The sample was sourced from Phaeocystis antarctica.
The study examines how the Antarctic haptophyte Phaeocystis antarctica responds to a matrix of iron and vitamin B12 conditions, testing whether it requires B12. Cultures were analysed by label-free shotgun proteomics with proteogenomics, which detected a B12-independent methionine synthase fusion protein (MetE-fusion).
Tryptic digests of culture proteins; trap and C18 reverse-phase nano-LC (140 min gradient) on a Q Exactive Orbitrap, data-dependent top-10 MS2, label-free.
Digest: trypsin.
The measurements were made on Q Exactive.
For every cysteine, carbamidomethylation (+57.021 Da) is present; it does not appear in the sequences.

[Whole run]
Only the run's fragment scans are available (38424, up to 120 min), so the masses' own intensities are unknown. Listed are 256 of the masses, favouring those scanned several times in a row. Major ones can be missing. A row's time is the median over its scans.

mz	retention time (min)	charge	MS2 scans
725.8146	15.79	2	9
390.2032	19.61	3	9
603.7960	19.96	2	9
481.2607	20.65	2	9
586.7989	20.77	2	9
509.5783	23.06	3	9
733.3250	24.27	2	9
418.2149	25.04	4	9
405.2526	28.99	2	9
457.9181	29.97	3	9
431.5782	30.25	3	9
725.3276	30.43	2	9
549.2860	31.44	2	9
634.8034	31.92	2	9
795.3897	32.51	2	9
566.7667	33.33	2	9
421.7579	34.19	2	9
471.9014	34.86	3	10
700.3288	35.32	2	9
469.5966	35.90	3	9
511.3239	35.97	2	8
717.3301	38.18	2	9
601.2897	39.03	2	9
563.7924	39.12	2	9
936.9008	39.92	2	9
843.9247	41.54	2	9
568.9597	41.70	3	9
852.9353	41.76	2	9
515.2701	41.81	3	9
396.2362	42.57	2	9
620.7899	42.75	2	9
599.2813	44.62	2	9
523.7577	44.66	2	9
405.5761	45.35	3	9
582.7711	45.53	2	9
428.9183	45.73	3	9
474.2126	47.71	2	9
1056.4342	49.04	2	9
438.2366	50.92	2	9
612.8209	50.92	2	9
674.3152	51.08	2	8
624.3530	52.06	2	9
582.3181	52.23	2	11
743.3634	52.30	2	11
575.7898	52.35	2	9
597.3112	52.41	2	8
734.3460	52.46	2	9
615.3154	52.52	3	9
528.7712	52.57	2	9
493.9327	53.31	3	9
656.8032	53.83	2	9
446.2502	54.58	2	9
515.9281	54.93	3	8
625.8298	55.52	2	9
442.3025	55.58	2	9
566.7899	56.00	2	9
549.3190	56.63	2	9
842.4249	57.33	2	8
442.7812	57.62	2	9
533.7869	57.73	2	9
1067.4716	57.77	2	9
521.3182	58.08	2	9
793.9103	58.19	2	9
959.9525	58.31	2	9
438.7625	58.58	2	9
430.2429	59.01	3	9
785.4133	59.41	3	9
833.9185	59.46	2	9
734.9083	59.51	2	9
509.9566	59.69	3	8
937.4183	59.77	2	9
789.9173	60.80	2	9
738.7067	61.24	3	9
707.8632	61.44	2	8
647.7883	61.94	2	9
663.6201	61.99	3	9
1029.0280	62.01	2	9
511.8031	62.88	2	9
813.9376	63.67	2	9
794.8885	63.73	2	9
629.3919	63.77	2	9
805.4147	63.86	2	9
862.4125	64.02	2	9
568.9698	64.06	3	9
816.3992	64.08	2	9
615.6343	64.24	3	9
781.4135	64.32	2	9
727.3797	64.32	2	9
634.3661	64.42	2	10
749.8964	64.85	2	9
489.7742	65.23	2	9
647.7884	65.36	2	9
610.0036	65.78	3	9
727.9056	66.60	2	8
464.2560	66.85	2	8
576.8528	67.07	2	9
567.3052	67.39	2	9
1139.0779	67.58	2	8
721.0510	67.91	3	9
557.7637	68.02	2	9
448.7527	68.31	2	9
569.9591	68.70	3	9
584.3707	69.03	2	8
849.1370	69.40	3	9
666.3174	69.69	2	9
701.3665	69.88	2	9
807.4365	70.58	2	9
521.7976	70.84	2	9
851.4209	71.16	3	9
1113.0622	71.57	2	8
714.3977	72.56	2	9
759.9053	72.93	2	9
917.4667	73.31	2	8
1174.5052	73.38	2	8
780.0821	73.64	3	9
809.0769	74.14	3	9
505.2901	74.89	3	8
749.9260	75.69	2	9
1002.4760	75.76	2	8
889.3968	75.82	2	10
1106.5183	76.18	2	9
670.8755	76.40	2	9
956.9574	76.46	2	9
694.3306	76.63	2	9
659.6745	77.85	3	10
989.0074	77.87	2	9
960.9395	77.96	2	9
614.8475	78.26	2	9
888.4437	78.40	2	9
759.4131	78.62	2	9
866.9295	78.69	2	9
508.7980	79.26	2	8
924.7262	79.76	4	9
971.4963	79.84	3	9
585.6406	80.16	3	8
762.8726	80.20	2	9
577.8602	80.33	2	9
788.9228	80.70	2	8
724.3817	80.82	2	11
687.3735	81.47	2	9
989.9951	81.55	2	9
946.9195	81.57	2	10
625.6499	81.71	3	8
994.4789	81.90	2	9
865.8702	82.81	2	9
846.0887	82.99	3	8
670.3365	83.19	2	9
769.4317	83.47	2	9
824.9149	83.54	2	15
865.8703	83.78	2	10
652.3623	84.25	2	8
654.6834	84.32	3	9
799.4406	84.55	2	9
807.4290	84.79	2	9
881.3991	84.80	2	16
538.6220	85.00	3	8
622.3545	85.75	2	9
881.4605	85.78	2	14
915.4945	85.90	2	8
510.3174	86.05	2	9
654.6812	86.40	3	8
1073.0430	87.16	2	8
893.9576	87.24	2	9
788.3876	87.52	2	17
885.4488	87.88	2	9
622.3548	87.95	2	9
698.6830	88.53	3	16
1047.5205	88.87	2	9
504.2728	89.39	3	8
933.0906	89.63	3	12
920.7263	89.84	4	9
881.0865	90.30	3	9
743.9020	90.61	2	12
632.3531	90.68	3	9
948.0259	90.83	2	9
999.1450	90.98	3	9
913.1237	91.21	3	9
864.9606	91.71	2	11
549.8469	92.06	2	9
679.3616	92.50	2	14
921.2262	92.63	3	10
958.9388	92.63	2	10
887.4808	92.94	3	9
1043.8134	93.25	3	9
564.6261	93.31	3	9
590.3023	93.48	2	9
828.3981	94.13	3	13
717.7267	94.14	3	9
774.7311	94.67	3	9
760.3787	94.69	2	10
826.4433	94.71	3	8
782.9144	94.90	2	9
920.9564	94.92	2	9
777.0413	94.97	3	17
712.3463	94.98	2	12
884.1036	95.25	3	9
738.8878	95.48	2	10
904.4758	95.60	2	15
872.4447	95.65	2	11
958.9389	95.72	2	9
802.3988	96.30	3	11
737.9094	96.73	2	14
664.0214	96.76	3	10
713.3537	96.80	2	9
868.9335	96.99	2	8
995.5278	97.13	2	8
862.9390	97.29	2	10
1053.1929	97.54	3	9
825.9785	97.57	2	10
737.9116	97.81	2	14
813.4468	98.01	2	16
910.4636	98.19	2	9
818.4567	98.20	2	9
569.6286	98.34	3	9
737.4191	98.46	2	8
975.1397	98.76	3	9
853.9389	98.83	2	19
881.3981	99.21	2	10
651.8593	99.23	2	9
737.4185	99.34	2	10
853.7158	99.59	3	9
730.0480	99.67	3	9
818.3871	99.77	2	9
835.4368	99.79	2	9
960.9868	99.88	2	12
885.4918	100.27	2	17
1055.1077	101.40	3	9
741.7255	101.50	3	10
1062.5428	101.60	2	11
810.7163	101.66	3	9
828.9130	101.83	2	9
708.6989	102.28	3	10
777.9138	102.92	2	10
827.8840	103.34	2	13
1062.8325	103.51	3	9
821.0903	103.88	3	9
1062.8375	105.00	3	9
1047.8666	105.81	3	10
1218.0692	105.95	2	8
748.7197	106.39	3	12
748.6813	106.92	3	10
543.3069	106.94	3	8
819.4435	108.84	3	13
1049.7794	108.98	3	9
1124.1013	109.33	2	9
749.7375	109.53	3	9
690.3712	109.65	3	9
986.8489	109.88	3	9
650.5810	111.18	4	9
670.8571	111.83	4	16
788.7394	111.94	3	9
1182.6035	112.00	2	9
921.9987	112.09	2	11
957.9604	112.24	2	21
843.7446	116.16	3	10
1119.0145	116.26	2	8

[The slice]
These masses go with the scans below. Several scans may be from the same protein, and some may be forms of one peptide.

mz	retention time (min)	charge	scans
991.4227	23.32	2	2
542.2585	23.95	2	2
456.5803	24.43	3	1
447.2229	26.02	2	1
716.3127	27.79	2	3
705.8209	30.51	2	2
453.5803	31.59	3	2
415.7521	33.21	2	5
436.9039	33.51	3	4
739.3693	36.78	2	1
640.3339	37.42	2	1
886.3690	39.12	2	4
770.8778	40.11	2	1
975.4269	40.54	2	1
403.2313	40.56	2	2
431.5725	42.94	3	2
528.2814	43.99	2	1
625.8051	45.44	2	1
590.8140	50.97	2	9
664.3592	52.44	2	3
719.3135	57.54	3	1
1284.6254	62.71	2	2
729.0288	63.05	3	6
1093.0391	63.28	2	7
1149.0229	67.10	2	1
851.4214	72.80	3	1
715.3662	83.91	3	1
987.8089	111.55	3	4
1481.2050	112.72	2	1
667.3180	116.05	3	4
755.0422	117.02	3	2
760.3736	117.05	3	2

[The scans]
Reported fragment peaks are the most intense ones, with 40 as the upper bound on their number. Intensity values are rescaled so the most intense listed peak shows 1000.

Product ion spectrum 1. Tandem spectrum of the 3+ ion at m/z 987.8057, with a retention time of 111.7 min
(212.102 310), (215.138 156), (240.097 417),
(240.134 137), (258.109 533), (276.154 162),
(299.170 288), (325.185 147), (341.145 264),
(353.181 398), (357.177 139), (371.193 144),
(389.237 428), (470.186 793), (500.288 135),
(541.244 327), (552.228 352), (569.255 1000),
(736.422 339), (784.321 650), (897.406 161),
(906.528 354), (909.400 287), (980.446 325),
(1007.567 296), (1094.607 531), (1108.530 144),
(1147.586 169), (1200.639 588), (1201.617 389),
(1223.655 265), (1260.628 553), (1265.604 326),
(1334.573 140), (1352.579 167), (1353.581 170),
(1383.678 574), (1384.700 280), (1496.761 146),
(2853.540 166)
Potential peptides:
  NPEEVPWGAEGADIICESTGIFTVIEK, very strong
What each peak is: 212.102 -> b2 | 240.097 -> internal GAE-H2O | 258.109 -> internal GAE | 276.154 -> y2 | 341.145 -> b3 | 357.177 -> internal GADI | 389.237 -> y3 | 470.186 -> b4 | 552.228 -> b5-NH3 | 569.255 -> b5 | 736.422 -> y6 | 906.528 -> y8 | 909.400 -> b8 | 980.446 -> b9 | 1007.567 -> y9 | 1094.607 -> y10 | 1223.655 -> y11 | 1334.573 -> b13-H2O | 1352.579 -> b13 | 1353.581 -> b13 13C | 1383.678 -> y12 | 1496.761 -> y13

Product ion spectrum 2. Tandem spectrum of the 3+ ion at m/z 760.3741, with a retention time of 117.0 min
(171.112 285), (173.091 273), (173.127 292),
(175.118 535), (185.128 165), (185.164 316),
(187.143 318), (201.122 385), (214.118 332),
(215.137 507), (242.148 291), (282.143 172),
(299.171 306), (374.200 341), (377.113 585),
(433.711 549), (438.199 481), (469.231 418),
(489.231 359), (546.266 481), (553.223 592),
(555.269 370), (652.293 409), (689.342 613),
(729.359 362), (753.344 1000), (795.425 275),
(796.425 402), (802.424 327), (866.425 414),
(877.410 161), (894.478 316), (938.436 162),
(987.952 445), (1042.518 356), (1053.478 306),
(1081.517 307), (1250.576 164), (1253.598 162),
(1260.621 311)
Potential peptides:
  QGLM[Oxidation]TTVHAATASQLTVDGSM[Oxidation]K, strong
What each peak is: 171.112 -> internal GL | 173.091 -> internal AT | 173.127 -> internal TV-CO | 187.143 -> internal LT-CO | 201.122 -> internal TV | 215.137 -> internal LT | 242.148 -> internal QL | 282.143 -> b3-NH3 | 299.171 -> b3 | 374.200 -> y4-CH4SO | 433.711 -> y8^2 | 438.199 -> y4 | 469.231 -> b9-H2O^2 | 489.231 -> y9-NH3^2 | 553.223 -> y5 | 555.269 -> b11-H2O^2 | 652.293 -> y6 | 689.342 -> y14-H2O^2 | 729.359 -> b7-H2O | 753.344 -> y7 | 802.424 -> y8-CH4SO | 866.425 -> y8 | 938.436 -> b9-NH3 | 1081.517 -> y10 | 1253.598 -> y12

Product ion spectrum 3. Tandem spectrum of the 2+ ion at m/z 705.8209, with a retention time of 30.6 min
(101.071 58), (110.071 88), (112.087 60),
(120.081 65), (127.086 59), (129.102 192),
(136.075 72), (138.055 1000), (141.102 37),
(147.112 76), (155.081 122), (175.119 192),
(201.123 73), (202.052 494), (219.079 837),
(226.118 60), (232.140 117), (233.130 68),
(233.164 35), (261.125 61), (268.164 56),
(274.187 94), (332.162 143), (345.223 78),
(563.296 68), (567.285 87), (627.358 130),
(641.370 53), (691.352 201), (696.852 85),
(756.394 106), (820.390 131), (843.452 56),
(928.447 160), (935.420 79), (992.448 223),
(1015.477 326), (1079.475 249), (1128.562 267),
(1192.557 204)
Potential peptides:
  AM[Oxidation]LSGDEGAAM[Oxidation]LGR, very strong
What each peak is: 112.087 -> Imm-R-NH3 | 155.081 -> b2-CH4SO | 175.119 -> y1 | 219.079 -> b2 | 232.140 -> y2 | 268.164 -> b3-CH4SO | 332.162 -> b3 | 345.223 -> y3 | 563.296 -> y5 | 627.358 -> y7-CH4SO | 691.352 -> y7 | 756.394 -> y8-CH4SO | 820.390 -> y8 | 928.447 -> y10-CH4SO | 935.420 -> y9 | 992.448 -> y10 | 1015.477 -> y11-CH4SO | 1079.475 -> y11 | 1128.562 -> y12-CH4SO | 1192.557 -> y12

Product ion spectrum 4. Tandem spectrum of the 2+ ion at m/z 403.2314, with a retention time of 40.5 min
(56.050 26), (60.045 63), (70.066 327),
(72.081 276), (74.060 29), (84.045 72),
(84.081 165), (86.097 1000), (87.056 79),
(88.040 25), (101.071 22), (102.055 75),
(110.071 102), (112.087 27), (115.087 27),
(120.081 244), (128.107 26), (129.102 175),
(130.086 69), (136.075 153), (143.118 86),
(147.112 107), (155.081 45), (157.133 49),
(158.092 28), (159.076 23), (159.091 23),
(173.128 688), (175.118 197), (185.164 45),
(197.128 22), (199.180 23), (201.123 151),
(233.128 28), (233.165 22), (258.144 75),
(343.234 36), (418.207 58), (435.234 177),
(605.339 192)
Potential peptides:
  SLGIPYR, strong
What each peak is: 60.045 -> a1 | 70.066 -> Imm-P | 86.097 -> Imm-L/I | 112.087 -> Imm-R-NH3 | 136.075 -> Imm-Y | 158.092 -> y1-NH3 | 173.128 -> a2 | 175.118 -> y1 | 201.123 -> b2 | 258.144 -> b3 | 418.207 -> y3-NH3 | 435.234 -> y3 | 605.339 -> y5

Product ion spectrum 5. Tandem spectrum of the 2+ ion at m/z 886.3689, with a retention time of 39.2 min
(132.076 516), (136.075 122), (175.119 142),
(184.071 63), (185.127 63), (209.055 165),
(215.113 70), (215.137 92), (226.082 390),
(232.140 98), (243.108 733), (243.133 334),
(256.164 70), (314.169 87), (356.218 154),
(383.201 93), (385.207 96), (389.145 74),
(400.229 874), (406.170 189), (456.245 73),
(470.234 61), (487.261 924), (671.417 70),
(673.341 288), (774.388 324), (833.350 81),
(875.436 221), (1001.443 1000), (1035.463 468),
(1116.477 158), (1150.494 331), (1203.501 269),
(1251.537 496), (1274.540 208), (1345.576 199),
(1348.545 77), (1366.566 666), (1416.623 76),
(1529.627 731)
Potential peptides:
  NQYDTDCTTWSPAGR, very strong
What each peak is: 136.075 -> Imm-Y | 175.119 -> y1 | 215.113 -> a2 | 226.082 -> b2-NH3 | 232.140 -> y2 | 243.108 -> b2 | 383.201 -> y4-NH3 | 389.145 -> b3-NH3 | 400.229 -> y4 | 406.170 -> b3 | 470.234 -> y5-NH3 | 487.261 -> y5 | 673.341 -> y6 | 774.388 -> y7 | 875.436 -> y8 | 1035.463 -> y9 | 1150.494 -> y10 | 1251.537 -> y11 | 1348.545 -> y12-H2O | 1366.566 -> y12 | 1529.627 -> y13

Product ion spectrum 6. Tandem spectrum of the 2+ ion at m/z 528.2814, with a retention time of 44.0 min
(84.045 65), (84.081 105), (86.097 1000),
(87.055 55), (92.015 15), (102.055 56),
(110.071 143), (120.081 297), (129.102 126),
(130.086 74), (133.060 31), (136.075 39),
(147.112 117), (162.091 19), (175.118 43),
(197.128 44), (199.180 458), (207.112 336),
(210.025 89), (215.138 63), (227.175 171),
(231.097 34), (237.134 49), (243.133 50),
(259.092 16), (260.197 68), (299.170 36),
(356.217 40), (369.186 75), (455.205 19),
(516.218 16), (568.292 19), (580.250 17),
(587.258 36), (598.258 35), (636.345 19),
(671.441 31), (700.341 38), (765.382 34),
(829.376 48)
Potential peptides:
  LLELAM[Oxidation]HVN, strong
What each peak is: 84.045 -> Imm-E-H2O | 86.097 -> Imm-L/I | 87.055 -> Imm-N | 102.055 -> Imm-E | 110.071 -> Imm-H | 133.060 -> y1 | 199.180 -> a2 | 215.138 -> internal LE-CO | 227.175 -> b2 | 237.134 -> internal HV | 243.133 -> internal LE | 356.217 -> b3 | 369.186 -> y3 | 455.205 -> internal AM[Oxidation]HV | 516.218 -> y4 | 587.258 -> y5 | 636.345 -> y6-CH4SO | 700.341 -> y6 | 765.382 -> y7-CH4SO | 829.376 -> y7

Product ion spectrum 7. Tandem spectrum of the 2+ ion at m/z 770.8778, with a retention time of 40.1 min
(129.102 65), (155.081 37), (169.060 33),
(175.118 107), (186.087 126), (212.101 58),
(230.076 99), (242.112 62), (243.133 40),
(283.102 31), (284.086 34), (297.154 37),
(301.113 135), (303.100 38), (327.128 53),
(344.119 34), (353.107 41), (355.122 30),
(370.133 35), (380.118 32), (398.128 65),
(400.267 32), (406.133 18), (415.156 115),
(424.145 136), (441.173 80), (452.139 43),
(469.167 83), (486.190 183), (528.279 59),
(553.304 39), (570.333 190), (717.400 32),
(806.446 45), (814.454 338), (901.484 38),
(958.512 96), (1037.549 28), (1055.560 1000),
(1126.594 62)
Potential peptides:
  ANDNAPGSPFPAQVR, very strong
What each peak is: 155.081 -> internal PG | 169.060 -> b2-NH3 | 175.118 -> y1 | 186.087 -> b2 | 230.076 -> internal ND | 242.112 -> internal PGS | 283.102 -> b3-H2O | 284.086 -> b3-NH3 | 297.154 -> internal PAQ | 301.113 -> b3 | 344.119 -> internal NDN | 398.128 -> b4-NH3 | 415.156 -> b4 | 469.167 -> b5-NH3 | 486.190 -> b5 | 528.279 -> y10^2 | 553.304 -> y5-NH3 | 570.333 -> y5 | 717.400 -> y6 | 814.454 -> y7 | 901.484 -> y8 | 958.512 -> y9 | 1037.549 -> y10-H2O | 1055.560 -> y10 | 1126.594 -> y11

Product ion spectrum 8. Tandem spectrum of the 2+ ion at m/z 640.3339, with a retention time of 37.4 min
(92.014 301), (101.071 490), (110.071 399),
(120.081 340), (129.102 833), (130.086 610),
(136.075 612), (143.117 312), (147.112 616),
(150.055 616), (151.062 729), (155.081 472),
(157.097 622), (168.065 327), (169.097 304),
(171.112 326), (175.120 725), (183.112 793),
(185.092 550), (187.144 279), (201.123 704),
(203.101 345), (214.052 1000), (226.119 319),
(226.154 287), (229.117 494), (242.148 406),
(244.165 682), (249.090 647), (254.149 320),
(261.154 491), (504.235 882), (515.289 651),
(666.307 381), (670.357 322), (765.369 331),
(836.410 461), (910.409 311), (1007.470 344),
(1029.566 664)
Potential peptides:
  TTLQAVSGDYPK, strong
What each peak is: 101.071 -> Imm-Q | 129.102 -> y1-H2O | 130.086 -> y1-NH3 | 136.075 -> Imm-Y | 147.112 -> y1 | 185.092 -> b2-H2O | 203.101 -> b2 | 226.154 -> y2-H2O | 244.165 -> y2 | 666.307 -> y6 | 765.369 -> y7 | 836.410 -> y8

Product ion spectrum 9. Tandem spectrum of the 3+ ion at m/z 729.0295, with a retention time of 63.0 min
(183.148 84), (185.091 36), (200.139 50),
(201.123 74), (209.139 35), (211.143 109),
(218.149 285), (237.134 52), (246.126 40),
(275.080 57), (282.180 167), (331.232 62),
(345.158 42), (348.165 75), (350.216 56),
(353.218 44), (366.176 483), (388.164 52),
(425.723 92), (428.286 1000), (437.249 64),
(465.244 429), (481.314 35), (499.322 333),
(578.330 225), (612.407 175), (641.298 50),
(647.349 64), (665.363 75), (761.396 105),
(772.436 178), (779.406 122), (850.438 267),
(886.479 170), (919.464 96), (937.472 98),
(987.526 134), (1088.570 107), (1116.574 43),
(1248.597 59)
Potential peptides:
  DIHVLSNASCTTNCLAPLAK, very strong
What each peak is: 183.148 -> internal PL-CO | 200.139 -> y2-H2O | 201.123 -> a2 | 209.139 -> internal HV-CO | 211.143 -> internal PL | 218.149 -> y2 | 237.134 -> internal HV | 275.080 -> internal NC | 282.180 -> internal LAP | 331.232 -> y3 | 345.158 -> internal CLA | 348.165 -> b3-H2O | 350.216 -> internal IHV | 353.218 -> internal APLA | 366.176 -> b3 | 388.164 -> internal NCL | 425.723 -> b8^2 | 428.286 -> y4 | 437.249 -> a4 | 465.244 -> b4 | 499.322 -> y5 | 578.330 -> b5 | 612.407 -> y6 | 641.298 -> b12-H2O^2 | 647.349 -> b6-H2O | 665.363 -> b6 | 761.396 -> b7-H2O | 772.436 -> y7 | 779.406 -> b7 | 850.438 -> b8 | 886.479 -> y8 | 919.464 -> b9-H2O | 937.472 -> b9 | 987.526 -> y9 | 1088.570 -> y10 | 1248.597 -> y11

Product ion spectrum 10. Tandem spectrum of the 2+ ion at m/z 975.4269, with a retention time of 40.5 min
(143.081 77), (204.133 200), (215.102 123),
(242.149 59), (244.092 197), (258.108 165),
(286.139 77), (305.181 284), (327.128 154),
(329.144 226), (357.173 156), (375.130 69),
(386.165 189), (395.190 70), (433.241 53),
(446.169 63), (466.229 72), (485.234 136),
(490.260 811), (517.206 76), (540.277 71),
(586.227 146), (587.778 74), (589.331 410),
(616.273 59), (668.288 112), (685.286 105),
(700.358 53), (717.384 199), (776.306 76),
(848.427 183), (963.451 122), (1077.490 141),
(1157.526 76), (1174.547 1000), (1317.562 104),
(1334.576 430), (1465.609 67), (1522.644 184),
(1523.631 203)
Potential peptides:
  AAVDAGMCPNDMQVGQTGK, very strong
What each peak is: 143.081 -> b2 | 204.133 -> y2 | 215.102 -> internal VD | 242.149 -> b3 | 244.092 -> internal DAG | 286.139 -> internal AVD | 305.181 -> y3 | 327.128 -> internal PND | 357.173 -> b4 | 375.130 -> internal DMQ | 433.241 -> y4 | 485.234 -> b6 | 490.260 -> y5 | 586.227 -> internal PNDMQ | 587.778 -> y11^2 | 589.331 -> y6 | 616.273 -> b7 | 700.358 -> y7-NH3 | 717.384 -> y7 | 776.306 -> b8 | 848.427 -> y8 | 963.451 -> y9 | 1077.490 -> y10 | 1157.526 -> y11-NH3 | 1174.547 -> y11 | 1317.562 -> y12-NH3 | 1334.576 -> y12 | 1465.609 -> y13 | 1522.644 -> y14

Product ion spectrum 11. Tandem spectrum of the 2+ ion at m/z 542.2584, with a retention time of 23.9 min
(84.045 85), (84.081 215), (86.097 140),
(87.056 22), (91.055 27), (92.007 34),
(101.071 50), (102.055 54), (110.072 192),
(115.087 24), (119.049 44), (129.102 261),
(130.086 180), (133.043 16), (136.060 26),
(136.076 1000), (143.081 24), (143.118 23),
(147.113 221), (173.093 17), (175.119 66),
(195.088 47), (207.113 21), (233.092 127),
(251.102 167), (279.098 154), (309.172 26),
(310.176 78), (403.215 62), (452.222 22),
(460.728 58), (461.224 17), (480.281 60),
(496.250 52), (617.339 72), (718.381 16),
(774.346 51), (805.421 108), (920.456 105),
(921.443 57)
Potential peptides:
  YDSTHGLYK, very strong
What each peak is: 84.081 -> Imm-K-NH3 | 86.097 -> Imm-L/I | 110.072 -> Imm-H | 129.102 -> y1-H2O | 130.086 -> y1-NH3 | 136.076 -> Imm-Y | 147.113 -> y1 | 195.088 -> internal HG | 251.102 -> a2 | 279.098 -> b2 | 309.172 -> y5^2 | 310.176 -> y2 | 403.215 -> y7^2 | 460.728 -> y8^2 | 480.281 -> y4 | 617.339 -> y5 | 718.381 -> y6 | 774.346 -> b7 | 805.421 -> y7 | 920.456 -> y8

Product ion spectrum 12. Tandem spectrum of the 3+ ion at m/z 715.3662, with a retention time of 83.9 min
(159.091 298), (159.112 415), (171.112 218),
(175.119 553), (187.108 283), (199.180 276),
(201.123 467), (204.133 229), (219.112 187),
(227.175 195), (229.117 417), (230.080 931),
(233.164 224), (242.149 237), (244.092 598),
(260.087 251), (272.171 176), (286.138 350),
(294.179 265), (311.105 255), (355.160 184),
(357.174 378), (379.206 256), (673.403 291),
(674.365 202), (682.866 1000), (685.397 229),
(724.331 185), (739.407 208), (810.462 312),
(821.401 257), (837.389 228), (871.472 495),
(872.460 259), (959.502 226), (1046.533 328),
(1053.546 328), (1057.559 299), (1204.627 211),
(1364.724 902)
Potential peptides:
  YM[Oxidation]DQLLPTLNEHLNSLAR, strong
What each peak is: 175.119 -> y1 | 311.105 -> b2 | 357.174 -> internal DQL | 673.403 -> y6 | 682.866 -> y12^2 | 739.407 -> y13^2 | 810.462 -> y7 | 1053.546 -> y9 | 1364.724 -> y12

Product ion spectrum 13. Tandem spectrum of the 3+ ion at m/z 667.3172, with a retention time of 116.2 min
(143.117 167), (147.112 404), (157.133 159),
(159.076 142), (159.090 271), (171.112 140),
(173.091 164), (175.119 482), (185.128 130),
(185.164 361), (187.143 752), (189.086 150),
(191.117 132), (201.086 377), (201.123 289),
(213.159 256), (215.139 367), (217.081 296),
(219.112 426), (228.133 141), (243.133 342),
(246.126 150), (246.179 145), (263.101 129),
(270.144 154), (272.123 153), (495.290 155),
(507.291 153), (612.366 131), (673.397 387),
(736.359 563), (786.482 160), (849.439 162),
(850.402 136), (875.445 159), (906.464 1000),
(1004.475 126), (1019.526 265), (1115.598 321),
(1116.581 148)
Potential peptides:
  SSIFDAEACIGLNDNFVK, strong
What each peak is: 147.112 -> y1 | 246.179 -> y2 | 270.144 -> b3-H2O | 272.123 -> internal AEA | 507.291 -> y4 | 736.359 -> y6 | 849.439 -> y7 | 906.464 -> y8

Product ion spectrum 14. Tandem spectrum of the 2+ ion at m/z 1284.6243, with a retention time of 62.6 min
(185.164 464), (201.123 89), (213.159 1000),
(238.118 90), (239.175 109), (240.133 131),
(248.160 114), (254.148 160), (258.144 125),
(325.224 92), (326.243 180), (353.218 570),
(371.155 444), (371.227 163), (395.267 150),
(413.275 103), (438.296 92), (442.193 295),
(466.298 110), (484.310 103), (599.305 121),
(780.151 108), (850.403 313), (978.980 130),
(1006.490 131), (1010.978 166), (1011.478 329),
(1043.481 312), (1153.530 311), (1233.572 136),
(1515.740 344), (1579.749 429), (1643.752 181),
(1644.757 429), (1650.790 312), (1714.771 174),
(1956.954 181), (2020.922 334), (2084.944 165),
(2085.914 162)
Potential peptides:
  VIISAPSADAPM[Oxidation]FVM[Oxidation]GVNHTSYTK, strong
What each peak is: 185.164 -> a2 | 213.159 -> b2 | 248.160 -> y2 | 326.243 -> b3 | 371.155 -> internal PSAD | 395.267 -> b4-H2O | 413.275 -> b4 | 442.193 -> internal PSADA | 466.298 -> b5-H2O | 484.310 -> b5 | 599.305 -> y5 | 850.403 -> y7 | 1006.490 -> y9 | 1153.530 -> y10 | 1579.749 -> y14-CH4SO | 1643.752 -> y14 | 1650.790 -> y15-CH4SO | 1714.771 -> y15 | 2084.944 -> y19

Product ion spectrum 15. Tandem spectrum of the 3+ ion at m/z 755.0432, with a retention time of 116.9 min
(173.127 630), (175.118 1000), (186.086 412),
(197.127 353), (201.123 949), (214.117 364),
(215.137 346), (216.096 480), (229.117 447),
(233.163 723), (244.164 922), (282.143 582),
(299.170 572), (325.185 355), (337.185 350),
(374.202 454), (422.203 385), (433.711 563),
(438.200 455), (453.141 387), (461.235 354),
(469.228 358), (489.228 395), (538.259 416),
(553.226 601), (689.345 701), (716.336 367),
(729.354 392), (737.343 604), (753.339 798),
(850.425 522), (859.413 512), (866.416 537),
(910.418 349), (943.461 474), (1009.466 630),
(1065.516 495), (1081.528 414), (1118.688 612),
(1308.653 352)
Against scan 2, the neutral mass is about 15.99 Da lighter. Shared peaks include that scan's b3. Moved by the same mass: that scan's y4 to 422.203, y7 to 737.343, y8 to 850.425, y10 to 1065.516.
Potential peptides:
  QGLM[Oxidation]TTVHAATASQLTVDGSMK, moderate
  QGLMTTVHAATASQLTVDGSM[Oxidation]K, very weak
Positional isomers that this scan does not fully resolve.
What each peak is for the first candidate: 186.086 -> b2 | 282.143 -> b3-NH3 | 299.170 -> b3 | 422.203 -> y4 | 433.711 -> b8-H2O^2 | 469.228 -> b9-H2O^2 | 729.354 -> b7-H2O | 737.343 -> y7 | 850.425 -> y8 | 866.416 -> b8-H2O | 1009.466 -> b10-NH3 | 1065.516 -> y10 | 1308.653 -> y13

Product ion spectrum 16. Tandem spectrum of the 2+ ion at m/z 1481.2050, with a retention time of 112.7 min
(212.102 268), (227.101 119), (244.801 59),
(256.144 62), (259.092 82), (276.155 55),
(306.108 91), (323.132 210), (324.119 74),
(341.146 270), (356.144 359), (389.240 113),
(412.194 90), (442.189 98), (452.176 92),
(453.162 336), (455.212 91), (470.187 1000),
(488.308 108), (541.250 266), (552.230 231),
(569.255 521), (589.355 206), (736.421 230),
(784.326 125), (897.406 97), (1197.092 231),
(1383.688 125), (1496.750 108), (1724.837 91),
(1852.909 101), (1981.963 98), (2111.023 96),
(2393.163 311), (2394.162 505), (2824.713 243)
Same neutral mass as scan 1, at another charge. Recurring here: scan 1's b3, b4, b5, y2, y3, y6, y12 and y13.
Potential peptides:
  NPEEVPWGAEGADIICESTGIFTVIEK, very strong
What each peak is: 212.102 -> b2 | 227.101 -> internal PE | 259.092 -> internal EE | 276.155 -> y2 | 323.132 -> b3-H2O | 324.119 -> b3-NH3 | 341.146 -> b3 | 356.144 -> internal PEE | 389.240 -> y3 | 412.194 -> internal PWGA | 452.176 -> b4-H2O | 453.162 -> b4-NH3 | 455.212 -> internal PEEV | 470.187 -> b4 | 488.308 -> y4 | 552.230 -> b5-NH3 | 569.255 -> b5 | 589.355 -> y5 | 736.421 -> y6 | 1197.092 -> y22^2 | 1383.688 -> y12 | 1496.750 -> y13 | 1852.909 -> y17 | 1981.963 -> y18 | 2393.163 -> y22 | 2394.162 -> y22 13C

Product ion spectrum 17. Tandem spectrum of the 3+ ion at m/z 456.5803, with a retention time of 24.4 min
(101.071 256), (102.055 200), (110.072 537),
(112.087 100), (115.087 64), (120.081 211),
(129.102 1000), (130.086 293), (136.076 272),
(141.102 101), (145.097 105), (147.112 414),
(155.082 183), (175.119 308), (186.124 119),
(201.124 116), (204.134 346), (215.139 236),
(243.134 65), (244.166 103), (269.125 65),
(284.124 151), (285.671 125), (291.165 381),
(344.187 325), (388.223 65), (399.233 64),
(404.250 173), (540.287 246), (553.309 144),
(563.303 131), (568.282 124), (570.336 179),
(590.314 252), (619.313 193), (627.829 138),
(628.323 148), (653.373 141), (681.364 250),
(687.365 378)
Potential peptides:
  IERPGQPGELSGK, very strong
What each peak is: 101.071 -> Imm-Q | 102.055 -> Imm-E | 112.087 -> Imm-R-NH3 | 129.102 -> y1-H2O | 130.086 -> y1-NH3 | 147.112 -> y1 | 155.082 -> internal PG | 186.124 -> y2-H2O | 201.124 -> internal LS | 204.134 -> y2 | 215.139 -> a2 | 243.134 -> b2 | 284.124 -> internal PGE | 291.165 -> y3 | 344.187 -> y7^2 | 399.233 -> b3 | 404.250 -> y4 | 553.309 -> b5 | 563.303 -> y11^2 | 590.314 -> y6 | 619.313 -> y12-NH3^2 | 627.829 -> y12^2 | 653.373 -> a6 | 681.364 -> b6 | 687.365 -> y7

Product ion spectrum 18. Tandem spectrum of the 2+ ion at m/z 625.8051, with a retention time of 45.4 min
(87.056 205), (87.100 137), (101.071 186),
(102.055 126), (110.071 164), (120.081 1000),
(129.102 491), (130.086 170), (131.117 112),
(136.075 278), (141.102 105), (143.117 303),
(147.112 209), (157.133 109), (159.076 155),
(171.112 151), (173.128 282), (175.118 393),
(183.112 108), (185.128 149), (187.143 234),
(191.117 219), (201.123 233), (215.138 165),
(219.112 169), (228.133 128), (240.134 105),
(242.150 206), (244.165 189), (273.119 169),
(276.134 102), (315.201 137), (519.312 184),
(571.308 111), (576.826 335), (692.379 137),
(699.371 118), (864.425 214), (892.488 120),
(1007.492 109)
Potential peptides:
  FAGFEGAPETPK, very strong
What each peak is: 102.055 -> Imm-E | 120.081 -> Imm-F | 129.102 -> y1-H2O | 130.086 -> y1-NH3 | 147.112 -> y1 | 191.117 -> a2 | 219.112 -> b2 | 244.165 -> y2 | 276.134 -> b3 | 571.308 -> y5 | 699.371 -> y7

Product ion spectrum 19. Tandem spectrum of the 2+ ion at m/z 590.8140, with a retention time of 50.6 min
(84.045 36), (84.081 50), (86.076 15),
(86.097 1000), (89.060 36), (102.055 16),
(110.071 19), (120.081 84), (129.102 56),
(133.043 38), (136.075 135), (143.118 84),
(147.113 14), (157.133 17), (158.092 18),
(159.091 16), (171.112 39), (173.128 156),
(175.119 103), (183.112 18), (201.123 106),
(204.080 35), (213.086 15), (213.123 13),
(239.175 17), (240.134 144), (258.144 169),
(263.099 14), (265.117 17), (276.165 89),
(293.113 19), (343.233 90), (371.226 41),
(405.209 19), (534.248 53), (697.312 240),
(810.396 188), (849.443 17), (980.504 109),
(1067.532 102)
Potential peptides:
  ISGLIYEETR, very strong
What each peak is: 84.045 -> Imm-E-H2O | 86.097 -> Imm-L/I | 102.055 -> Imm-E | 136.075 -> Imm-Y | 143.118 -> internal GL-CO | 158.092 -> y1-NH3 | 171.112 -> internal GL | 173.128 -> a2 | 175.119 -> y1 | 183.112 -> b2-H2O | 201.123 -> b2 | 240.134 -> b3-H2O | 258.144 -> b3 | 265.117 -> internal YE-CO | 276.165 -> y2 | 293.113 -> internal YE | 343.233 -> a4 | 371.226 -> b4 | 405.209 -> y3 | 534.248 -> y4 | 697.312 -> y5 | 810.396 -> y6 | 980.504 -> y8 | 1067.532 -> y9

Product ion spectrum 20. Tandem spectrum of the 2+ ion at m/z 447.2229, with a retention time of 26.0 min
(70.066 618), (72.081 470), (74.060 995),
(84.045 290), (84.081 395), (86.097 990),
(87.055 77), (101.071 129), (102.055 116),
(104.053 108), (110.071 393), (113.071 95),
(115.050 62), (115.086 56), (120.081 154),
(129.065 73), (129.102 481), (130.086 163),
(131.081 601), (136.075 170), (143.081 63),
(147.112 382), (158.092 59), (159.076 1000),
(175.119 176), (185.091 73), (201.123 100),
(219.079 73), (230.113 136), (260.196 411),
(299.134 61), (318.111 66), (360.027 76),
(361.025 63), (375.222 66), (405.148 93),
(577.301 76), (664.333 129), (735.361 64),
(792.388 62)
Potential peptides:
  TGASMADIK, very strong
What each peak is: 74.060 -> a1 | 84.081 -> Imm-K-NH3 | 86.097 -> Imm-L/I | 101.071 -> internal GA-CO | 104.053 -> Imm-M | 129.065 -> internal GA | 129.102 -> y1-H2O | 130.086 -> y1-NH3 | 131.081 -> a2 | 147.112 -> y1 | 159.076 -> b2 | 219.079 -> internal SM | 230.113 -> b3 | 260.196 -> y2 | 299.134 -> b4-H2O | 318.111 -> internal MAD | 375.222 -> y3 | 577.301 -> y5 | 664.333 -> y6 | 735.361 -> y7 | 792.388 -> y8

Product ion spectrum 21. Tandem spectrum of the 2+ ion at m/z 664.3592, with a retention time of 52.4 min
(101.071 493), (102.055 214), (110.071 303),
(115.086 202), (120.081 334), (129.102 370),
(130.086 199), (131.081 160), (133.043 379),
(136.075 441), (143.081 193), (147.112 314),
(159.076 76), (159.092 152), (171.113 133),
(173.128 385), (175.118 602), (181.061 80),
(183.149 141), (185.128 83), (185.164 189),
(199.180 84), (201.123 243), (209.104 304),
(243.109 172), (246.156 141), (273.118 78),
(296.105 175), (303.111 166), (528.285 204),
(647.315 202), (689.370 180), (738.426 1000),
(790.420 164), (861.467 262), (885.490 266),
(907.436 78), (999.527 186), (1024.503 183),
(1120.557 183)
Potential peptides:
  SLQNFPIGGPAAR, very strong
What each peak is: 101.071 -> Imm-Q | 120.081 -> Imm-F | 173.128 -> a2 | 175.118 -> y1 | 201.123 -> b2 | 246.156 -> y2 | 528.285 -> y6 | 738.426 -> y8 | 885.490 -> y9 | 999.527 -> y10

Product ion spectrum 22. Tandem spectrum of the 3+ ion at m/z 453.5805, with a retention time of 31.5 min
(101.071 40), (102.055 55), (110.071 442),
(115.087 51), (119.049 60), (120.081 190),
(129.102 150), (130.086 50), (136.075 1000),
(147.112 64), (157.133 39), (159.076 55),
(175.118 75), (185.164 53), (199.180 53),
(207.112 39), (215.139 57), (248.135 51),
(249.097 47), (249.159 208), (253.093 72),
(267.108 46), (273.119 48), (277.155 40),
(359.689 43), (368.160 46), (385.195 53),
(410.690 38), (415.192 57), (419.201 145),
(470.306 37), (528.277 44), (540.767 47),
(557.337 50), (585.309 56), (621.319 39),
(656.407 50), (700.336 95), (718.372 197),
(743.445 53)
Potential peptides:
  AASANIIPSSTGAAK, strong
What each peak is: 115.087 -> a2 | 129.102 -> y1-H2O | 130.086 -> y1-NH3 | 147.112 -> y1 | 359.689 -> y8^2 | 415.192 -> b5 | 528.277 -> b6 | 621.319 -> y7 | 718.372 -> y8

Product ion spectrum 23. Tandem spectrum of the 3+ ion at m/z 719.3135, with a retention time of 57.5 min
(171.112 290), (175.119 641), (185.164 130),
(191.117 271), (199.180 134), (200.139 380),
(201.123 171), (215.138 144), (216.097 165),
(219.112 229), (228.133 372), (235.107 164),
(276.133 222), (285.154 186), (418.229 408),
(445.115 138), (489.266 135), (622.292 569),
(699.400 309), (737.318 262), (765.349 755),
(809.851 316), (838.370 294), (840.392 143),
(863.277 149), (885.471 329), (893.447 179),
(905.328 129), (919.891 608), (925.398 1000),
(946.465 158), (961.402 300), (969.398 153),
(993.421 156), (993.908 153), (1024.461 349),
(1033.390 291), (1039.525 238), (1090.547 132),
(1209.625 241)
Potential peptides:
  GIM[Oxidation]GYTEDQVVSTDFQGDR, carrying a sodium ion in place of a proton (+21.982 Da) at an undetermined site, strong
What each peak is: 171.112 -> b2 | 175.119 -> y1 | 200.139 -> internal QV-CO | 228.133 -> internal QV | 276.133 -> internal FQ | 622.292 -> y5 | 737.318 -> y6 | 809.851 -> y14^2 | 838.370 -> y7 | 905.328 -> b8 | 919.891 -> y16^2 | 925.398 -> y8 | 1024.461 -> y9 | 1033.390 -> b9

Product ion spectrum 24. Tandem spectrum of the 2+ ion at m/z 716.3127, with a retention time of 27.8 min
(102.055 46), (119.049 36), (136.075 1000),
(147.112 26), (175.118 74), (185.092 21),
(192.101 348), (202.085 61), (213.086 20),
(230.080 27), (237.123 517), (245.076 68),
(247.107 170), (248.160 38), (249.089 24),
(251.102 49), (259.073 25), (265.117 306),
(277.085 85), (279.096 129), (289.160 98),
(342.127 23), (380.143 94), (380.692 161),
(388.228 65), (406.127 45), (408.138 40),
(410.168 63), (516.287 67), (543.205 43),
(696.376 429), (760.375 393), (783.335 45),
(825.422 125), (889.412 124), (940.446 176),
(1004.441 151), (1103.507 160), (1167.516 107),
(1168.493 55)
Potential peptides:
  YTYDEPM[Oxidation]QVNR, very strong
What each peak is: 102.055 -> Imm-E | 136.075 -> Imm-Y | 175.118 -> y1 | 237.123 -> a2 | 245.076 -> internal DE | 247.107 -> b2-H2O | 251.102 -> internal YD-CO | 265.117 -> b2 | 279.096 -> internal YD | 289.160 -> y2 | 342.127 -> internal DEP | 380.143 -> internal TYD | 380.692 -> y6^2 | 388.228 -> y3 | 408.138 -> internal YDE | 410.168 -> b3-H2O | 516.287 -> y4 | 543.205 -> b4 | 696.376 -> y6-CH4SO | 760.375 -> y6 | 825.422 -> y7-CH4SO | 889.412 -> y7 | 940.446 -> y8-CH4SO | 1004.441 -> y8 | 1103.507 -> y9-CH4SO

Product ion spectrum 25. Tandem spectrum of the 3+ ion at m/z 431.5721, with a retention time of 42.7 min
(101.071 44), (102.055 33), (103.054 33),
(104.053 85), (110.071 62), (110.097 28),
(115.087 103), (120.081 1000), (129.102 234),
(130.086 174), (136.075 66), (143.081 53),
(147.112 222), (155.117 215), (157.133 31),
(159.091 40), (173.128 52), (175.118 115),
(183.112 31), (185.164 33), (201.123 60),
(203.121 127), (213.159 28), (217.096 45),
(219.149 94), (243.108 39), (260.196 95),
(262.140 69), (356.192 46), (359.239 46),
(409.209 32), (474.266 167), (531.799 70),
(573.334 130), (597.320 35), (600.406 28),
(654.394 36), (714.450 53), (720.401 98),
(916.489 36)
Potential peptides:
  VMTVRPTVFDK, very strong
What each peak is: 104.053 -> Imm-M | 120.081 -> Imm-F | 129.102 -> y1-H2O | 130.086 -> y1-NH3 | 147.112 -> y1 | 173.128 -> internal TV-CO | 183.112 -> internal TV-H2O | 201.123 -> internal TV | 203.121 -> a2 | 262.140 -> y2 | 409.209 -> y3 | 531.799 -> y9^2 | 597.320 -> y10^2

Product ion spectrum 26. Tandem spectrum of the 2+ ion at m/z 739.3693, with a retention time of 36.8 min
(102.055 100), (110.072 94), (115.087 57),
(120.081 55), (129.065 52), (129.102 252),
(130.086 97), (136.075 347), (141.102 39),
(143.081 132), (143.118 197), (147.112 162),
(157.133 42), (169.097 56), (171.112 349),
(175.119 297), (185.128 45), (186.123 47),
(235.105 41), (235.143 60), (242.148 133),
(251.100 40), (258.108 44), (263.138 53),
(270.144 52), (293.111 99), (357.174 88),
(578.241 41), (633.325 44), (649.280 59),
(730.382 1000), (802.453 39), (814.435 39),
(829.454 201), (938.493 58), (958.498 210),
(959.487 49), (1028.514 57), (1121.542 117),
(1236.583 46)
Potential peptides:
  VAADYEVPSSVNAR, very strong
What each peak is: 102.055 -> Imm-E | 115.087 -> internal AA-CO | 136.075 -> Imm-Y | 143.081 -> internal AA | 143.118 -> a2 | 171.112 -> b2 | 175.119 -> y1 | 242.148 -> b3 | 258.108 -> internal AAD | 293.111 -> internal YE | 357.174 -> b4 | 633.325 -> y6 | 649.280 -> b6 | 730.382 -> y7 | 829.454 -> y8 | 958.498 -> y9 | 1121.542 -> y10 | 1236.583 -> y11

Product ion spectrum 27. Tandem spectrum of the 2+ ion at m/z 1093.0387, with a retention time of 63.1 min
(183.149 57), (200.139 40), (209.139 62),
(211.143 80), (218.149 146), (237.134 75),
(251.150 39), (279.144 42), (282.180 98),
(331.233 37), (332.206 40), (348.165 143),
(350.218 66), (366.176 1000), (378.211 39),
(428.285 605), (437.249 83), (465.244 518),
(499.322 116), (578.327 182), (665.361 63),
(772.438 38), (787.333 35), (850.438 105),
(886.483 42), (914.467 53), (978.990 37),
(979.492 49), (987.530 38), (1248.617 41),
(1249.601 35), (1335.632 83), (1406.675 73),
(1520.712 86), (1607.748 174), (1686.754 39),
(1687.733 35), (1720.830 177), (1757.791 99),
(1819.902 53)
Same neutral mass as scan 9, at another charge and at about the same time. The peaks in common include scan 9's b8, y2, y3, y4, y5, y7, y8 and y9.
Potential peptides:
  DIHVLSNASCTTNCLAPLAK, very strong
What each peak is: 183.149 -> internal PL-CO | 200.139 -> y2-H2O | 209.139 -> internal HV-CO | 211.143 -> internal PL | 218.149 -> y2 | 237.134 -> internal HV | 251.150 -> internal IH | 282.180 -> internal LAP | 331.233 -> y3 | 348.165 -> b3-H2O | 350.218 -> internal IHV | 366.176 -> b3 | 428.285 -> y4 | 437.249 -> a4 | 465.244 -> b4 | 499.322 -> y5 | 578.327 -> b5 | 665.361 -> b6 | 772.438 -> y7 | 787.333 -> b14^2 | 850.438 -> b8 | 886.483 -> y8 | 978.990 -> y18^2 | 979.492 -> y18^2 13C | 987.530 -> y9 | 1335.632 -> y12 | 1406.675 -> y13 | 1520.712 -> y14 | 1607.748 -> y15 | 1686.754 -> b15 | 1720.830 -> y16 | 1757.791 -> b16 | 1819.902 -> y17

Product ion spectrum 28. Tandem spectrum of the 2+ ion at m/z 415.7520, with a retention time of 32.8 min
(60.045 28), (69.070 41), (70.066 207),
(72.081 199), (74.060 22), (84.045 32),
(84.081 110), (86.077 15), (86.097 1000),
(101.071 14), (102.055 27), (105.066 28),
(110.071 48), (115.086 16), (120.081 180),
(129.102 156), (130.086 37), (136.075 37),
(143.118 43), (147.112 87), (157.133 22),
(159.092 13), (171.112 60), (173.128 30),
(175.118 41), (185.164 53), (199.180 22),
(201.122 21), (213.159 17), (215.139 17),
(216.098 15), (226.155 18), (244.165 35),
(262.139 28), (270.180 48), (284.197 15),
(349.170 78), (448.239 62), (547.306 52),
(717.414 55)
Potential peptides:
  IGIVVSDK, very strong
What each peak is: 60.045 -> Imm-S | 72.081 -> Imm-V | 84.081 -> Imm-K-NH3 | 86.097 -> Imm-L/I | 129.102 -> y1-H2O | 130.086 -> y1-NH3 | 143.118 -> a2 | 147.112 -> y1 | 171.112 -> b2 | 185.164 -> internal IV-CO | 213.159 -> internal IV | 262.139 -> y2 | 270.180 -> internal GIV | 284.197 -> b3 | 349.170 -> y3 | 448.239 -> y4 | 547.306 -> y5 | 717.414 -> y7

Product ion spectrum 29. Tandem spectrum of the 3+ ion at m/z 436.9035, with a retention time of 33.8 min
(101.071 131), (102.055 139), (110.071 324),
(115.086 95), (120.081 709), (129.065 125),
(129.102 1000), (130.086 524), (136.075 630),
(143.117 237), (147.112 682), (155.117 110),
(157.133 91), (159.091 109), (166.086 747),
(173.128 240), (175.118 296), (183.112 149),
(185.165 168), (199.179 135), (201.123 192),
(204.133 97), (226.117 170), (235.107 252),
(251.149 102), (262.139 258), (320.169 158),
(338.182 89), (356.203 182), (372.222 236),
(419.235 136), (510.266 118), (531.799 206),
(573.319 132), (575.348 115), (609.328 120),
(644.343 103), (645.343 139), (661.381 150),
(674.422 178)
Against scan 25, the neutral mass is about 15.99 Da heavier. The peaks in common include that scan's y1, y2 and y9^2.
Potential peptides:
  VM[Oxidation]TVRPTVFDK, strong
What each peak is: 120.081 -> Imm-F | 129.102 -> y1-H2O | 130.086 -> y1-NH3 | 147.112 -> y1 | 183.112 -> b2-CH4SO | 262.139 -> y2 | 320.169 -> a3 | 531.799 -> y9^2 | 609.328 -> y5

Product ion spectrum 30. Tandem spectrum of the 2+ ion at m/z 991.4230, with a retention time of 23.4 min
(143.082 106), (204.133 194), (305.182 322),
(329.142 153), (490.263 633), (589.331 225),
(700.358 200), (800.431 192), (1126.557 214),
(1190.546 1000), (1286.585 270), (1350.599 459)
Relative to scan 10, this peptide measures about 31.99 Da heavier. Shared peaks include scan 10's b2, y2, y3, y5 and y6.
Potential peptides:
  AAVDAGM[Oxidation]CPNDM[Oxidation]QVGQTGK, strong
What each peak is: 143.082 -> b2 | 204.133 -> y2 | 305.182 -> y3 | 490.263 -> y5 | 589.331 -> y6 | 700.358 -> y7-NH3 | 800.431 -> y8-CH4SO | 1126.557 -> y11-CH4SO | 1190.546 -> y11 | 1286.585 -> y12-CH4SO | 1350.599 -> y12

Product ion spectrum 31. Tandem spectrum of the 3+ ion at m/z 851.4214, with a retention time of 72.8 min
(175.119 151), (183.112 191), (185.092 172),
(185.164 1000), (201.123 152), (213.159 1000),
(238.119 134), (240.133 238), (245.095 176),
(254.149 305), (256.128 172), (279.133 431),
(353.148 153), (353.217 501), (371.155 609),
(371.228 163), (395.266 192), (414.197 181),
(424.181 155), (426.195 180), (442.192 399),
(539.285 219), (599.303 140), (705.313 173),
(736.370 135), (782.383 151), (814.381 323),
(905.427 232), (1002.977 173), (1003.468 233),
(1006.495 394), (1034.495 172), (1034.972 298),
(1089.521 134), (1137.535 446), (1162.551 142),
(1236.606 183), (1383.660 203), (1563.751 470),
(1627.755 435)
Relative to scan 14, this peptide measures about 15.99 Da lighter. Shared peaks include that scan's b2, y5 and y9. Shifted by that mass: that scan's y10 to 1137.535, y14 to 1627.755.
Potential peptides:
  VIISAPSADAPM[Oxidation]FVMGVNHTSYTK, strong
What each peak is: 183.112 -> internal IS-H2O | 185.092 -> internal PS | 185.164 -> a2 | 201.123 -> internal IS | 213.159 -> b2 | 238.119 -> internal SAP-H2O | 245.095 -> internal PM[Oxidation] | 256.128 -> internal SAP | 371.155 -> internal PSAD | 395.266 -> b4-H2O | 442.192 -> internal PSADA | 599.303 -> y5 | 736.370 -> y6 | 782.383 -> y14-CH4SO^2 | 814.381 -> y14^2 | 1002.977 -> y19-CH4SO^2 | 1006.495 -> y9 | 1034.972 -> y19^2 | 1137.535 -> y10 | 1236.606 -> y11 | 1383.660 -> y12 | 1563.751 -> y14-CH4SO | 1627.755 -> y14

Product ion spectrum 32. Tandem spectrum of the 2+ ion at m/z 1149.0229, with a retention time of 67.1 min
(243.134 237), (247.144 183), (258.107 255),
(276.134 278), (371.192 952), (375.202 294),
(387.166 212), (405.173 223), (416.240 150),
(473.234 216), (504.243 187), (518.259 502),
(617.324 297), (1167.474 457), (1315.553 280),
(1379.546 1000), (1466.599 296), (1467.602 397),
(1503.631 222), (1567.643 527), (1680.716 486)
Potential peptides:
  IEQFVITSPDNNESWDM[Oxidation]QK, strong
What each peak is: 243.134 -> b2 | 247.144 -> internal FV | 258.107 -> internal EQ | 276.134 -> internal QF | 371.192 -> b3 | 375.202 -> internal QFV | 405.173 -> y3-NH3 | 473.234 -> y4-CH4SO | 504.243 -> internal EQFV | 518.259 -> b4 | 617.324 -> b5 | 1167.474 -> y9 | 1315.553 -> y11-CH4SO | 1379.546 -> y11 | 1466.599 -> y12 | 1467.602 -> y12 13C | 1503.631 -> y13-CH4SO | 1567.643 -> y13 | 1680.716 -> y14

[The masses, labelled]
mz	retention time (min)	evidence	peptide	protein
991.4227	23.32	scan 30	AAVDAGM[Oxidation]CPNDM[Oxidation]QVGQTGK	Electron transfer flavoprotein alpha/beta-subunit N-terminal domain-containing protein (A0A7S0F3M5)
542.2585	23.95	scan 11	YDSTHGLYK	Glyceraldehyde-3-phosphate dehydrogenase (A0A7S0ELY2)
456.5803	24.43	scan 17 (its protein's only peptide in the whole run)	IERPGQPGELSGK	peptidylprolyl isomerase (A0A7S0EQ13) (rests on one peptide)
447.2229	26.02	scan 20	TGASMADIK	Glyceraldehyde-3-phosphate dehydrogenase (A0A7S0ELY2)
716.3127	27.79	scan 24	YTYDEPM[Oxidation]QVNR	Proteasome subunit alpha type (A0A7S0EGJ9)
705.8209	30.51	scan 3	AM[Oxidation]LSGDEGAAM[Oxidation]LGR	tRNA-binding domain-containing protein (A0A7S0I019)
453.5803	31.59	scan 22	AASANIIPSSTGAAK	a variant or close relative of Glyceraldehyde-3-phosphate dehydrogenase (A0A7S0ELY2)
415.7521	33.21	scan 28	IGIVVSDK	rps17
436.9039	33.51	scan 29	VM[Oxidation]TVRPTVFDK	Electron transfer flavoprotein alpha/beta-subunit N-terminal domain-containing protein (A0A7S0F3M5)
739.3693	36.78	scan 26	VAADYEVPSSVNAR	EF-hand domain-containing protein (A0A7S0E8R2)
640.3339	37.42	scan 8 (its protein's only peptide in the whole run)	TTLQAVSGDYPK	Ciliary microtubule inner protein 2A-C-like domain-containing protein (A0A7S0NEV8) (rests on one peptide)
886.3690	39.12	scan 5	NQYDTDCTTWSPAGR	Proteasome subunit alpha type (A0A7S0EGJ9)
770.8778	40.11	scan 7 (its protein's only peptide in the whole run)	ANDNAPGSPFPAQVR	DCD domain-containing protein (A0A7S0EU48) (rests on one peptide)
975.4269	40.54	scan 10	AAVDAGMCPNDMQVGQTGK	Electron transfer flavoprotein alpha/beta-subunit N-terminal domain-containing protein (A0A7S0F3M5)
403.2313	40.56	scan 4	SLGIPYR	serine--tRNA ligase (A0A7S0F1D6)
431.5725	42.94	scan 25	VMTVRPTVFDK	Electron transfer flavoprotein alpha/beta-subunit N-terminal domain-containing protein (A0A7S0F3M5)
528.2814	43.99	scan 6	LLELAM[Oxidation]HVN	Glyceraldehyde-3-phosphate dehydrogenase (A0A7S0ELY2)
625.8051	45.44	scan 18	FAGFEGAPETPK	tRNA-binding domain-containing protein (A0A7S0I019)
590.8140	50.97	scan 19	ISGLIYEETR	Histone H4 (A0A7S0NAG5)
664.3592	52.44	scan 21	SLQNFPIGGPAAR	fumarate hydratase (A0A7S0HHY4)
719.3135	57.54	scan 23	GIM[Oxidation]GYTEDQVVSTDFQGDR + a sodium ion in place of a proton (+21.982 Da) (site open)	Glyceraldehyde-3-phosphate dehydrogenase (A0A7S0ELY2)
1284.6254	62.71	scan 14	VIISAPSADAPM[Oxidation]FVM[Oxidation]GVNHTSYTK	Glyceraldehyde-3-phosphate dehydrogenase (A0A7S0ELY2)
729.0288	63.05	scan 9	DIHVLSNASCTTNCLAPLAK	Glyceraldehyde-3-phosphate dehydrogenase (A0A7S0ELY2)
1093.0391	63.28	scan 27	DIHVLSNASCTTNCLAPLAK	Glyceraldehyde-3-phosphate dehydrogenase (A0A7S0ELY2)
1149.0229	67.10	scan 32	IEQFVITSPDNNESWDM[Oxidation]QK	serine--tRNA ligase (A0A7S0F1D6)
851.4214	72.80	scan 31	VIISAPSADAPM[Oxidation]FVMGVNHTSYTK	Glyceraldehyde-3-phosphate dehydrogenase (A0A7S0ELY2)
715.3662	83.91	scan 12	YM[Oxidation]DQLLPTLNEHLNSLAR	serine--tRNA ligase (A0A7S0F1D6)
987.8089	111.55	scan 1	NPEEVPWGAEGADIICESTGIFTVIEK	Glyceraldehyde-3-phosphate dehydrogenase (A0A7S0ELY2)
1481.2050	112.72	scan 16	NPEEVPWGAEGADIICESTGIFTVIEK	Glyceraldehyde-3-phosphate dehydrogenase (A0A7S0ELY2)
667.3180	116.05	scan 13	SSIFDAEACIGLNDNFVK	Glyceraldehyde-3-phosphate dehydrogenase (A0A7S0ELY2)
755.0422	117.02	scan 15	QGLM[Oxidation]TTVHAATASQLTVDGSMK (site uncertain)	a variant or close relative of Glyceraldehyde-3-phosphate dehydrogenase (A0A7S0ELY2)
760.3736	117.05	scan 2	QGLM[Oxidation]TTVHAATASQLTVDGSM[Oxidation]K	a variant or close relative of Glyceraldehyde-3-phosphate dehydrogenase (A0A7S0ELY2)

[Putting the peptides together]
- Scans 1, 2, 6, 9, 11, 13, 14, 15, 16, 20, 22, 23, 27 and 31: 10 peptides of Glyceraldehyde-3-phosphate dehydrogenase (PANT1444_LOCUS10261, A0A7S0ELY2) or of its close relatives.
- Scans 3 and 18: 2 peptides of tRNA-binding domain-containing protein (PANT1444_LOCUS18764, A0A7S0I019). These scans cover residues 139-152 and 357-368 of its 415 residues.
- Scans 4, 12 and 32: 3 peptides of serine--tRNA ligase (PANT1444_LOCUS15412, A0A7S0F1D6). These scans cover residues 289-307, 319-325 and 469-486 of its 508 residues.
- Scans 5 and 24: 2 peptides of Proteasome subunit alpha type (PANT1444_LOCUS8122, A0A7S0EGJ9). These scans cover residues 11-25 and 104-114 of its 273 residues.
- Scans 10, 25, 29 and 30: 2 peptides of Electron transfer flavoprotein alpha/beta-subunit N-terminal domain-containing protein (PANT1444_LOCUS16932, A0A7S0F3M5). These scans cover residues 173-183 and 258-276 of its 339 residues.